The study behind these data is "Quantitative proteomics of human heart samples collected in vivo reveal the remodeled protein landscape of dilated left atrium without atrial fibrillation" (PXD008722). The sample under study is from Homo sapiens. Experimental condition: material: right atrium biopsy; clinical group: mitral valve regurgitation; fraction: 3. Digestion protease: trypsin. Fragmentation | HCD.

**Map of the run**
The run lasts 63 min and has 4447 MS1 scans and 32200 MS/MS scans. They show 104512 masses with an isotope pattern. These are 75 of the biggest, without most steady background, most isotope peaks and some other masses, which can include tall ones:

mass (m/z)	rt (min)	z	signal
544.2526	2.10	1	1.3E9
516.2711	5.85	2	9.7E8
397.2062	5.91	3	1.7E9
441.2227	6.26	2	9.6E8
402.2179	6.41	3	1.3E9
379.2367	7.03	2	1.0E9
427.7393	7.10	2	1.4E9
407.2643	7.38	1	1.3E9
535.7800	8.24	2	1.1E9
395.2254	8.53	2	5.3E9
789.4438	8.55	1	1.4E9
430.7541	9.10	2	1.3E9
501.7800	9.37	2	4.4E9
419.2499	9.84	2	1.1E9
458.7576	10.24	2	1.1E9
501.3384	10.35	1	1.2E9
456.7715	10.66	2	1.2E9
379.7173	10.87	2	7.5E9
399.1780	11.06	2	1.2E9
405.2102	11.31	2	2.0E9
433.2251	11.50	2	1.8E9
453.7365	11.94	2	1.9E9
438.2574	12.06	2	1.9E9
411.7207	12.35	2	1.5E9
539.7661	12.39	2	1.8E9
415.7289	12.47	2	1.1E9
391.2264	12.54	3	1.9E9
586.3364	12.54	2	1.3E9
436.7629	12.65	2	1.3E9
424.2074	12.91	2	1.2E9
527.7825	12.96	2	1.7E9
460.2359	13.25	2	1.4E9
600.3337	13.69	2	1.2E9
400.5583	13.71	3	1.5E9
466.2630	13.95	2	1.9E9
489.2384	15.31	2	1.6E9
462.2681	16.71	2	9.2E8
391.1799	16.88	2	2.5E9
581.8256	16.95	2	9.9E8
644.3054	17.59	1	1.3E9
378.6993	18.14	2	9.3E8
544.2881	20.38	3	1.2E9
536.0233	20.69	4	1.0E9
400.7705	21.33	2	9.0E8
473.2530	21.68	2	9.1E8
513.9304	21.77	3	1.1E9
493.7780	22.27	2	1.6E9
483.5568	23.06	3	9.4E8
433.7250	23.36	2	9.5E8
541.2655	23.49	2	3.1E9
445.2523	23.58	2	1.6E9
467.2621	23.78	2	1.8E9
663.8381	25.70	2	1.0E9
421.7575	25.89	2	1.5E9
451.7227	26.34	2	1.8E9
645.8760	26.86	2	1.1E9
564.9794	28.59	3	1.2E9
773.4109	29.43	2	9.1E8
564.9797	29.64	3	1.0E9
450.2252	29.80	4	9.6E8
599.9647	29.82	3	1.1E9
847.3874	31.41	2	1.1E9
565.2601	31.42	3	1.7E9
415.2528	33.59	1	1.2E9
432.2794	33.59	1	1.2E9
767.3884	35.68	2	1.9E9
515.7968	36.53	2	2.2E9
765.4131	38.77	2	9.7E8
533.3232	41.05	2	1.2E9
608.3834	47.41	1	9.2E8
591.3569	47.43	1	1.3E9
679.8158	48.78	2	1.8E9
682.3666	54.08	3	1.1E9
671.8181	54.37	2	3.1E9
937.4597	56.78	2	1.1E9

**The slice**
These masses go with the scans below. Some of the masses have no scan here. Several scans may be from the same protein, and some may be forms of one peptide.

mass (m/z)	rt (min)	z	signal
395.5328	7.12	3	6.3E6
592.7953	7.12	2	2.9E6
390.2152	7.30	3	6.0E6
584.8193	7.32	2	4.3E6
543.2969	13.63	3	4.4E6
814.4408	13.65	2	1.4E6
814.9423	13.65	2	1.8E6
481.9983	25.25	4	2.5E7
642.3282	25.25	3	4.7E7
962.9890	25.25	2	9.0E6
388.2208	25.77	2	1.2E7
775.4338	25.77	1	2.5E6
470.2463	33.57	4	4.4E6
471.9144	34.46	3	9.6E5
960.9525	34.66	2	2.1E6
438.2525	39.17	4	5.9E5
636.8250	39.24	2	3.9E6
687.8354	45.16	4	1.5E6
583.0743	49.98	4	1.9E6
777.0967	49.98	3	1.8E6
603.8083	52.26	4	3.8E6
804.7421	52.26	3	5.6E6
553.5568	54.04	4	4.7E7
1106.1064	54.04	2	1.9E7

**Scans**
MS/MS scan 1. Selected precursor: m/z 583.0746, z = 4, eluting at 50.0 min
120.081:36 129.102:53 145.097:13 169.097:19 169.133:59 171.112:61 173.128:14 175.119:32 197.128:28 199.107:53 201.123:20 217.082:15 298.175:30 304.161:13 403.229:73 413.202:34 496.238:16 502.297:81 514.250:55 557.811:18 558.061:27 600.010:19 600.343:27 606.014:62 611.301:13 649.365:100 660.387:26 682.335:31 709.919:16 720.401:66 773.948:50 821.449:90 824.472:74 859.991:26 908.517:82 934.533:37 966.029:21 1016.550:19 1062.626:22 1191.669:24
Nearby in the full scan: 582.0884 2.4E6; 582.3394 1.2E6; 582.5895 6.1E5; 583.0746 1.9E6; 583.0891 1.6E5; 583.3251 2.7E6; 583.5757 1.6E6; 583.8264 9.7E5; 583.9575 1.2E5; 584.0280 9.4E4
Top hit: TPVTDPATGAVKEKITAFVVER, 0.95
Protein: Very long-chain specific acyl-CoA dehydrogenase, mitochondrial (ACADVL, P49748)
Fragment matches: y1 175.119, y2 304.161, y3 403.229, y4 502.297, y5 649.365, y6 720.401, y7 821.449, y8 934.533, y9 1062.626, y10 1191.669, y11++ 660.387, y12++ 709.919, y14++ 773.948, y15++ 824.472, y16++ 859.991, y17++ 908.517, y17+++ 606.014, y18++ 966.029, y19++ 1016.550, y21++++ 557.811, b2 199.107, b3 298.175, b5 514.250, b6 611.301, b7 682.335, b5-H2O 496.238, a2 171.112, int. PA 169.097, int. PV-CO 169.133, int. VT-CO 173.128, int. PV 197.128, int. VT 201.123, int. TD 217.082, int. PVTD 413.202, F immonium 120.081, y21++++ isotope 558.061

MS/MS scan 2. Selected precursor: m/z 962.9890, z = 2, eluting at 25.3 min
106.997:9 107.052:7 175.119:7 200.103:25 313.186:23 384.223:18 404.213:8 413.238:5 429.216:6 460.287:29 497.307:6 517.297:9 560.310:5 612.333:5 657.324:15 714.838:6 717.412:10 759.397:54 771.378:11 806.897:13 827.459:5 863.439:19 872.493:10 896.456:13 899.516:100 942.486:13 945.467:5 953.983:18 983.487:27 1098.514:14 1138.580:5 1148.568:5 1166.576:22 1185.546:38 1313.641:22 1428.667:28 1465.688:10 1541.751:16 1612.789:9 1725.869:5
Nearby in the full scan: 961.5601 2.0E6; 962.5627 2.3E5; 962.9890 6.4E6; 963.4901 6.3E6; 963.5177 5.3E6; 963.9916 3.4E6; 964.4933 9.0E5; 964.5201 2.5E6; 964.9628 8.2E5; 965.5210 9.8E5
Top hit: AQLALDKSDSHPSDALTR, 0.99
Protein: Very long-chain specific acyl-CoA dehydrogenase, mitochondrial (ACADVL, P49748)
Fragment matches: y1 175.119, y4 460.287, y7 759.397, y8 896.456, y9 983.487, y10 1098.514, y11 1185.546, y12 1313.641, y12++ 657.324, y13 1428.667, y13++ 714.838, y14 1541.751, y14++ 771.378, y15 1612.789, y15++ 806.897, y16 1725.869, y16++ 863.439, b2 200.103, b3 313.186, b4 384.223, b5 497.307, b6 612.333, b8 827.459, b9 942.486, b11 1166.576, b14 1465.688, b11-H2O 1148.568, a11 1138.580, p-H2O++ 953.983, int. LALD 413.238

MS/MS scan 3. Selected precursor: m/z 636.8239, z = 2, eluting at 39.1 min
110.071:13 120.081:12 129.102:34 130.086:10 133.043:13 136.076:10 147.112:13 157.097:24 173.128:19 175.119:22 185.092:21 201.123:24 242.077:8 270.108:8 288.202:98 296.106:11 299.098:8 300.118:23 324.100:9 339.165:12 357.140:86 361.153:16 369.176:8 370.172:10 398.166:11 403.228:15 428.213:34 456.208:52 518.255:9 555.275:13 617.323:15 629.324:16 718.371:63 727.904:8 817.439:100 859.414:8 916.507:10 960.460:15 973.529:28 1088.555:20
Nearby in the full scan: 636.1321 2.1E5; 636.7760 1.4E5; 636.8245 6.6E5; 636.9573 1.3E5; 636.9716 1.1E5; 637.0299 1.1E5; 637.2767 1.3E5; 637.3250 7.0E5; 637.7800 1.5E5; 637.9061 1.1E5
Top hit: no confident match

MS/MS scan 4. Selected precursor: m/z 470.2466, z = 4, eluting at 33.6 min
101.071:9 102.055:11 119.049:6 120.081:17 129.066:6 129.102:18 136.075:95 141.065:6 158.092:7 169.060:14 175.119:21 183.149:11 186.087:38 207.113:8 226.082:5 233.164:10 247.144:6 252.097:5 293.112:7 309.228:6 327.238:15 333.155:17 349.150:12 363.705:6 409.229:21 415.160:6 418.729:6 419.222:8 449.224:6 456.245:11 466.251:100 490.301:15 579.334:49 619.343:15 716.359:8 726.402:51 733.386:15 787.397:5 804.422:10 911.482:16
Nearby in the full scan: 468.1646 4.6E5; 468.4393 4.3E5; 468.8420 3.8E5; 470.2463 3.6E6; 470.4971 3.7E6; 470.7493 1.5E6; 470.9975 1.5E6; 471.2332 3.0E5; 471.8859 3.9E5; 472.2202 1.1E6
Top hit: KVVYENAYGQFIGPHR, 0.99
Protein: Thioredoxin reductase 1, cytoplasmic (TXNRD1, Q16881)
Fragment matches: y1 175.119, y3 409.229, y4 466.251, y5 579.334, y6 726.402, y6++ 363.705, y8 911.482, y8++ 456.245, b3 327.238, b4 490.301, b5 619.343, b6 733.386, b7 804.422, y1-NH3 158.092, y4-NH3 449.224, y7-NH3++ 419.222, b3-H2O 309.228, b6-NH3 716.359, b7-NH3 787.397, int. NA 186.087, int. YE 293.112, int. GQF 333.155, int. NAY 349.150, Q immonium 101.071, E immonium 102.055, F immonium 120.081, Y immonium 136.075

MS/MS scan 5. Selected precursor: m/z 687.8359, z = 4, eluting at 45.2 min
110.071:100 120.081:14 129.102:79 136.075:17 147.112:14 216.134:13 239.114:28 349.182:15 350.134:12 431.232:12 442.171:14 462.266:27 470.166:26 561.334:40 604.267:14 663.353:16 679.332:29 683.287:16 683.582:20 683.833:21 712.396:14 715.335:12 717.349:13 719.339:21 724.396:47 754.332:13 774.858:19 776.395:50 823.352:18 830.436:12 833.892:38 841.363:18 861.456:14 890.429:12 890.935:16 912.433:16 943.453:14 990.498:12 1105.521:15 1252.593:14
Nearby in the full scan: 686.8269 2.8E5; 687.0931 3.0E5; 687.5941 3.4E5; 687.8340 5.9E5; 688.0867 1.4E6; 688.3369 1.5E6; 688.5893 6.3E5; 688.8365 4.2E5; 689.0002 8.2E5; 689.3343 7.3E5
Top hit: HTTDLDASKITQGQFDEHYVLSSR, 0.99
Protein: Creatine kinase S-type, mitochondrial (CKMT2, P17540)
Fragment matches: y3 349.182, y4 462.266, y5 561.334, y6 724.396, y7 861.456, y7++ 431.232, y8 990.498, y9 1105.521, y10 1252.593, y12++ 719.339, y14++ 833.892, y15++ 890.429, b2 239.114, b7 754.332, b8 841.363, y13-NH3++ 774.858, b8-H2O 823.352, p-NH3++++ 683.582, int. SK 216.134, H immonium 110.071, F immonium 120.081, Y immonium 136.075, p-NH3++++ isotope 683.833, y15++ isotope 890.935

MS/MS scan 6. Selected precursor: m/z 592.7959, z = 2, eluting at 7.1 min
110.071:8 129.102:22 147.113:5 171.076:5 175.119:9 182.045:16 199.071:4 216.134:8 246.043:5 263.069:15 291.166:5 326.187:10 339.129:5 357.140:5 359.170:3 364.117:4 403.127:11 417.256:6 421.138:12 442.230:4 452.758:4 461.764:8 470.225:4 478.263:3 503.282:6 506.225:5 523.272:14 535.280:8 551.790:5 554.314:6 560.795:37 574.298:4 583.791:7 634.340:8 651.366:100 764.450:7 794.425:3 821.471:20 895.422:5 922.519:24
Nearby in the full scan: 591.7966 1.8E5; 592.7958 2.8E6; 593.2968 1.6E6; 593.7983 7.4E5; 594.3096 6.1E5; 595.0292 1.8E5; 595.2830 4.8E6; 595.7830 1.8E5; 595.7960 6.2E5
Top hit: DM(+15.99)TGLPHNRK, 0.99
Protein: Arf-GAP domain and FG repeat-containing protein 1 (AGFG1, P52594)
Fragment matches: y1 147.113, y3 417.256, y4 554.314, y5 651.366, y5++ 326.187, y6 764.450, y7 821.471, y8 922.519, y8++ 461.764, y9++ 535.280, b2 263.069, b3 364.117, b4 421.138, y1-H2O 129.102, y5-NH3 634.340, y8-H2O++ 452.758, y9-CH4SO++ 503.282, b2-CH4SO 199.071, b4-CH4SO 357.140, b4-H2O 403.127, b5-CH4SO 470.225, p-CH4SO++ 560.795, p-H2O++ 583.791, H immonium 110.071

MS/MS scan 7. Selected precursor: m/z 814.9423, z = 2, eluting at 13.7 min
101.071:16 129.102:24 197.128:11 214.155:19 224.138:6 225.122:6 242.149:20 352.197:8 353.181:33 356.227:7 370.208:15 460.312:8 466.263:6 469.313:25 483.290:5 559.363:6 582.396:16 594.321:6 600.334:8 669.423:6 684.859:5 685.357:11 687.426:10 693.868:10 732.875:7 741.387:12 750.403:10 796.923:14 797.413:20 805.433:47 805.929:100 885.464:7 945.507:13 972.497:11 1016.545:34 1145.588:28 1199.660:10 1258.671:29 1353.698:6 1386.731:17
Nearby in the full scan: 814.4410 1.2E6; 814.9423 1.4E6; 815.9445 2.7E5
Top hit: QLQLEAEEQRKQK picked at isotope +1, 0.99
Protein: Leucine-rich repeat-containing protein 47 (LRRC47, Q8N1G4)
Fragment matches: y4 559.363, y5 687.426, y7 945.507, y8 1016.545, y9 1145.588, y10 1258.671, y11 1386.731, y11++ 693.868, y12++ 750.403, b2 242.149, b3 370.208, b4 483.290, b11 1353.698, b12++ 741.387, y1-H2O 129.102, y11-H2O++ 684.859, y11-NH3++ 685.357, b2-H2O 224.138, b2-NH3 225.122, b3-H2O 352.197, b3-NH3 353.181, b4-NH3 466.263, b5-H2O 594.321, b12-NH3++ 732.875, a1 101.071, a2 214.155, p-H2O++ 805.433, p-NH3++ 805.929

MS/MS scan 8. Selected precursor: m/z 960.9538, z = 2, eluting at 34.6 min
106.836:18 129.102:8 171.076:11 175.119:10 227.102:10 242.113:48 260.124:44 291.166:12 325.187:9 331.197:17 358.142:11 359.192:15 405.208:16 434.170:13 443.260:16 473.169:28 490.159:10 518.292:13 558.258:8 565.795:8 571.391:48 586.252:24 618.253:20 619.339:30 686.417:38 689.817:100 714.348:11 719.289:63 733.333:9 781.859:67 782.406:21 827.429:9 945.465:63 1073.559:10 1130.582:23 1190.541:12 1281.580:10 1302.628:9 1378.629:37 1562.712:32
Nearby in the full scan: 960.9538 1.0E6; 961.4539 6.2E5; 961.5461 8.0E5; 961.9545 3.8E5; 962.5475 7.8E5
Top hit: TSAVPSPC(+47.98)GKYYTLNGSK, 0.90
Protein: Very long-chain specific acyl-CoA dehydrogenase, mitochondrial (ACADVL, P49748)
Fragment matches: y3 291.166, y4 405.208, y5 518.292, y6 619.339, y7 782.406, y8 945.465, y9 1073.559, y10 1130.582, y10++ 565.795, y11 1281.580, y12 1378.629, y12++ 689.817, y13++ 733.333, y14 1562.712, y14++ 781.859, b3 260.124, b4 359.192, y1-H2O 129.102, b2-H2O 171.076, b3-H2O 242.113, a4 331.197, int. PC(+47.98)GK 434.170, int. PSPC(+47.98)G 490.159, int. PSPC(+47.98)GK 618.253

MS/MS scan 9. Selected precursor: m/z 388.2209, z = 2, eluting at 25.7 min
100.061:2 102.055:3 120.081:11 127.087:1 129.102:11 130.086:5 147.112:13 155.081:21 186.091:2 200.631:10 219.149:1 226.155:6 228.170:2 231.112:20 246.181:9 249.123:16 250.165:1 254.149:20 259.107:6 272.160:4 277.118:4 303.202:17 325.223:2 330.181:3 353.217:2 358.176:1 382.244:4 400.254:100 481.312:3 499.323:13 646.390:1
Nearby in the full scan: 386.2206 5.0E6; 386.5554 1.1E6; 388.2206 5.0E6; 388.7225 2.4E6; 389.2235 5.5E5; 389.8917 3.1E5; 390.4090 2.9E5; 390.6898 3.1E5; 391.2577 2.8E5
Top hit: EFVPGVK, 0.99
Protein: Polyadenylate-binding protein-interacting protein 2 (PAIP2, Q9BPZ3) (or a close relative)
Fragment matches: y1 147.112, y2 246.181, y3 303.202, y4 400.254, y4++ 200.631, y5 499.323, y5++ 250.165, y6 646.390, b2 277.118, y1-H2O 129.102, y1-NH3 130.086, y2-H2O 228.170, y4-H2O 382.244, b2-H2O 259.107, b3-H2O 358.176, a1 102.055, a2 249.123, int. PG-CO 127.087, int. PG 155.081, int. VPG 254.149, int. VPGV 353.217, F immonium 120.081

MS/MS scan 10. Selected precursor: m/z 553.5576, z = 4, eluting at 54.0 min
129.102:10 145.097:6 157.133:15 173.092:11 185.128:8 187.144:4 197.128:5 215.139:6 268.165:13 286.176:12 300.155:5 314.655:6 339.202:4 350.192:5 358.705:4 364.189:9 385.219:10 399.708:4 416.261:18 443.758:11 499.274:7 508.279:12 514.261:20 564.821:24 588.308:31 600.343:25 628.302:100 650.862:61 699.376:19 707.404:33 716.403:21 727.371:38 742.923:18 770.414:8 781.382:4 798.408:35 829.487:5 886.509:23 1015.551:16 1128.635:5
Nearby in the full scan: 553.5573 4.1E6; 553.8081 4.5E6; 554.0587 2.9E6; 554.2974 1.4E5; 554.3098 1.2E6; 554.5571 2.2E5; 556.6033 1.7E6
Top hit: REVENVAITALEGLKGDLAGR, 0.99
Protein: Creatine kinase S-type, mitochondrial (CKMT2, P17540)
Fragment matches: y4 416.261, y6 588.308, y7 716.403, y7++ 358.705, y8 829.487, y9 886.509, y9++ 443.758, y10 1015.551, y10++ 508.279, y11 1128.635, y11++ 564.821, y12++ 600.343, y13++ 650.862, y14++ 707.404, y15++ 742.923, b3 385.219, b4 514.261, b5 628.302, b5++ 314.655, b6 727.371, b6++ 364.189, b7 798.408, b7++ 399.708, y7-NH3 699.376, y7-NH3++ 350.192, y10-H2O++ 499.274, b7-NH3 781.382, a7 770.414, int. TA-CO 145.097, int. AI-CO 157.133, int. TA 173.092, int. AI 185.128, int. IT-CO 187.144, int. IT-H2O 197.128, int. IT 215.139, int. AIT-H2O 268.165, int. AIT 286.176, int. LEG 300.155

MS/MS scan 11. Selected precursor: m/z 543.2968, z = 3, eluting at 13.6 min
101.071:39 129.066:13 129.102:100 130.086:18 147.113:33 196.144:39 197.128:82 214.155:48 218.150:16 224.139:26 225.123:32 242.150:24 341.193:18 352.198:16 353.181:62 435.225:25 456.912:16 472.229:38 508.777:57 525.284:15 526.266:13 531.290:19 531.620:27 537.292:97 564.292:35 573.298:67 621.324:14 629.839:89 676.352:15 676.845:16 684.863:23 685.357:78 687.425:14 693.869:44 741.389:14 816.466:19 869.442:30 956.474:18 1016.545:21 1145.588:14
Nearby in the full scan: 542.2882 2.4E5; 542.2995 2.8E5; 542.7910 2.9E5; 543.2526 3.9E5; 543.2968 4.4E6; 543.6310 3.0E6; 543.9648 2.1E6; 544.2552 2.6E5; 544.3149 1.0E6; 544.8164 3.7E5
Top hit: QLQLEAEEQRKQK, 0.99
Protein: Leucine-rich repeat-containing protein 47 (LRRC47, Q8N1G4)
Fragment matches: y1 147.113, y5 687.425, y6 816.466, y8 1016.545, y8++ 508.777, y9 1145.588, y9++ 573.298, y10++ 629.839, y11++ 693.869, b2 242.150, b12++ 741.389, y1-H2O 129.102, y1-NH3 130.086, y9-H2O++ 564.292, y10-NH3++ 621.324, y11-H2O++ 684.863, y11-NH3++ 685.357, b2-H2O 224.139, b2-NH3 225.123, b3-H2O 352.198, b3-NH3 353.181, a1 101.071, a2 214.155, p-H2O+++ 537.292

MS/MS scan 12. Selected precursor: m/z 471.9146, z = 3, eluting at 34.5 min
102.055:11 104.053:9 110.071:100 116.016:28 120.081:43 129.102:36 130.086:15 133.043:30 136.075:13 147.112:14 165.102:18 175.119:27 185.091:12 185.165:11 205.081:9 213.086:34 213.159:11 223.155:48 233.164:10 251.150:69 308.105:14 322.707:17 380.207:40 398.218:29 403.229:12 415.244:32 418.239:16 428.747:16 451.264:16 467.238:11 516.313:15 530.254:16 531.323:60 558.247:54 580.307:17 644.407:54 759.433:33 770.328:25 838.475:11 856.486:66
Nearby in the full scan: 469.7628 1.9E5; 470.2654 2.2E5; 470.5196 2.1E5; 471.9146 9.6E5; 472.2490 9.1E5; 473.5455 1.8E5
Top hit: HLFC(+57.02)PDLLRDK, 0.99
Protein: Peroxisomal 2,4-dienoyl-CoA reductase [(3E)-enoyl-CoA-producing] (DECR2, Q9NUI1)
Fragment matches: y1 147.112, y3 418.239, y4 531.323, y5 644.407, y5++ 322.707, y6 759.433, y7 856.486, y7++ 428.747, b2 251.150, b3 398.218, b4 558.247, b6 770.328, y1-H2O 129.102, y1-NH3 130.086, y7-H2O 838.475, b3-H2O 380.207, a2 223.155, a4 530.254, int. PD-CO 185.091, int. PD 213.086, int. FC(+57.02) 308.105, H immonium 110.071, F immonium 120.081, C(cam) immonium 133.043

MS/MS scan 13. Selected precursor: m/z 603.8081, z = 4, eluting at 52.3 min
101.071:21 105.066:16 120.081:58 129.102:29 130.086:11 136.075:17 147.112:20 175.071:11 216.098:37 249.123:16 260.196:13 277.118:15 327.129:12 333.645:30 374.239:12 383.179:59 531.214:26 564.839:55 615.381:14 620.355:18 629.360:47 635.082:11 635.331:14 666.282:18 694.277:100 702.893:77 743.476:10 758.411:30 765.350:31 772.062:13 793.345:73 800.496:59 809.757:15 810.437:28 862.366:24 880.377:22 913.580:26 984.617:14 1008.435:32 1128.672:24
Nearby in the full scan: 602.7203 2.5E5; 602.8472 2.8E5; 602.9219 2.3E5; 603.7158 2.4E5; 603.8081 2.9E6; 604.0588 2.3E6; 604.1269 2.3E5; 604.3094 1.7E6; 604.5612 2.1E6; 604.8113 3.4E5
Top hit: DSGRDYVSQFEGSALGKQLNLK, 0.99
Protein: Apolipoprotein A-I (APOA1, P02647)
Fragment matches: y1 147.112, y2 260.196, y3 374.239, y5 615.381, y6 743.476, y7 800.496, y8 913.580, y9 984.617, y11 1128.672, y11++ 564.839, y12++ 629.360, y13++ 702.893, y15++ 810.437, b5 531.214, b6 694.277, b7 793.345, b8 880.377, b9 1008.435, y1-H2O 129.102, y1-NH3 130.086, y12-H2O++ 620.355, y14-NH3++ 758.411, b8-H2O 862.366, a2 175.071, a6 666.282, a7 765.350, int. SQ 216.098, int. FE-CO 249.123, int. FE 277.118, Q immonium 101.071, F immonium 120.081, Y immonium 136.075

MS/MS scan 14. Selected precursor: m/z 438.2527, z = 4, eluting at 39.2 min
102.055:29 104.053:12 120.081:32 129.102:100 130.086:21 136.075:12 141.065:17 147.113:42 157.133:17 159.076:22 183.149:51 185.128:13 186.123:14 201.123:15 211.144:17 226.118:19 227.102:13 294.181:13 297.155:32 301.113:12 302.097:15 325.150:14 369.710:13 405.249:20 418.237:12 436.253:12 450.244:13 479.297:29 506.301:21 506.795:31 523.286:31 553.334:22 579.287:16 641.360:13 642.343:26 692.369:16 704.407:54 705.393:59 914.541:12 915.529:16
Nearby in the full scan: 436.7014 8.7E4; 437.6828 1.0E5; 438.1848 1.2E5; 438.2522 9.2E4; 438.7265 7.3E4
Top hit: GQDIKVPPPLPQ(+0.98)FGKK, 0.55; alternatively GQ(+0.98)DIKVPPPLPQFGKK, 0.25
Positional isomers that this scan does not fully resolve.
Protein: Creatine kinase S-type, mitochondrial (CKMT2, P17540), if the peptide is right
Fragment matches, assuming the first: y1 147.113, y4 479.297, y6 705.393, y8 915.529, y9++ 506.795, b3 301.113, b6 641.360, b7++ 369.710, b8++ 418.237, y1-H2O 129.102, y1-NH3 130.086, int. VPP 294.181, int. PPPL 405.249, F immonium 120.081

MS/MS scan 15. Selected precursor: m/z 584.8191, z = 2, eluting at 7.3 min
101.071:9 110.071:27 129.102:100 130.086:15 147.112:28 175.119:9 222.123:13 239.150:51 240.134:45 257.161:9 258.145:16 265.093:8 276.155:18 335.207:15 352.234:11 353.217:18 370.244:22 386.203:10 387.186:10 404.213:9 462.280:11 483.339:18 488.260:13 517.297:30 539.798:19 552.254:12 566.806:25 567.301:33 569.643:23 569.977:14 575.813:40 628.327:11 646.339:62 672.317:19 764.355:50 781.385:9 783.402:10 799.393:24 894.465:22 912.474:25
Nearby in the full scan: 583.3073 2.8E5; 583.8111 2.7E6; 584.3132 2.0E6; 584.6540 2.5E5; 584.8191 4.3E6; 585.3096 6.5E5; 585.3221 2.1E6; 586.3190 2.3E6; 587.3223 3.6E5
Top hit: QKLH(+15.99)ELQEK, 0.90
Protein: Apolipoprotein A-I (APOA1, P02647)
Fragment matches: y1 147.112, y2 276.155, y3 404.213, y4 517.297, y5 646.339, y6 799.393, y7 912.474, b2 257.161, b3 370.244, y1-H2O 129.102, y1-NH3 130.086, y2-H2O 258.145, y3-H2O 386.203, y3-NH3 387.186, y5-H2O 628.327, y6-H2O 781.385, y7-H2O 894.465, b2-H2O 239.150, b2-NH3 240.134, b3-H2O 352.234, b3-NH3 353.217, a1 101.071, p-H2O++ 575.813, H immonium 110.071

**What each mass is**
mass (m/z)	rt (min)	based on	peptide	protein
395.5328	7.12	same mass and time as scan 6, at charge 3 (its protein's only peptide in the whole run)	DM(+15.99)TGLPHNRK	AGFG1 (rests on one peptide)
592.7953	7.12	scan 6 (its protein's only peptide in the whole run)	DM(+15.99)TGLPHNRK	AGFG1 (rests on one peptide)
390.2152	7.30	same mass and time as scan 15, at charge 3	QKLH(+15.99)ELQEK	APOA1
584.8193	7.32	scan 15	QKLH(+15.99)ELQEK	APOA1
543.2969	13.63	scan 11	QLQLEAEEQRKQK	LRRC47
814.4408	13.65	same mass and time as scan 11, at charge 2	QLQLEAEEQRKQK	LRRC47
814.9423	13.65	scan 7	QLQLEAEEQRKQK picked at isotope +1	LRRC47
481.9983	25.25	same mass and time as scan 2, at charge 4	AQLALDKSDSHPSDALTR	ACADVL
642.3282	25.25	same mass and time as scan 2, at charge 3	AQLALDKSDSHPSDALTR	ACADVL
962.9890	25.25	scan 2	AQLALDKSDSHPSDALTR	ACADVL
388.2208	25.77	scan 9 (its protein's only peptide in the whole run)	EFVPGVK	PAIP2 (or a close relative) (rests on one peptide)
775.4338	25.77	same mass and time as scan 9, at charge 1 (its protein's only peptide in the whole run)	EFVPGVK	PAIP2 (or a close relative) (rests on one peptide)
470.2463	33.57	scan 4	KVVYENAYGQFIGPHR	TXNRD1
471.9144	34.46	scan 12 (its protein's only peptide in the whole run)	HLFC(+57.02)PDLLRDK	DECR2 (rests on one peptide)
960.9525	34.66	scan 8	TSAVPSPC(+47.98)GKYYTLNGSK	ACADVL
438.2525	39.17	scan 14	GQDIKVPPPLPQ(+0.98)FGKK (uncertain)	CKMT2, if the peptide is right
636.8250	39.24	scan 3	unknown	-
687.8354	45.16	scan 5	HTTDLDASKITQGQFDEHYVLSSR	CKMT2
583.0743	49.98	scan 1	TPVTDPATGAVKEKITAFVVER	ACADVL
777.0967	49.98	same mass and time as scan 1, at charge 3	TPVTDPATGAVKEKITAFVVER	ACADVL
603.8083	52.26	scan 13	DSGRDYVSQFEGSALGKQLNLK	APOA1
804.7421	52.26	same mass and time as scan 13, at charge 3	DSGRDYVSQFEGSALGKQLNLK	APOA1
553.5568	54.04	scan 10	REVENVAITALEGLKGDLAGR	CKMT2
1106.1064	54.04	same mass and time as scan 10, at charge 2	REVENVAITALEGLKGDLAGR	CKMT2

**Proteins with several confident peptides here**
- Scans 1, 2 and 8: 3 peptides of Very long-chain specific acyl-CoA dehydrogenase, mitochondrial (ACADVL, P49748). These scans cover residues 45-62, 230-247 and 265-286 of its 655 residues.
- Scans 5 and 10: 2 peptides of Creatine kinase S-type, mitochondrial (CKMT2, P17540). These scans cover residues 141-164 and 186-206 of its 419 residues. Scan 14 may belong here too.
- Scans 13 and 15: 2 peptides of Apolipoprotein A-I (APOA1, P02647). These scans cover residues 48-69 and 156-164 of its 267 residues.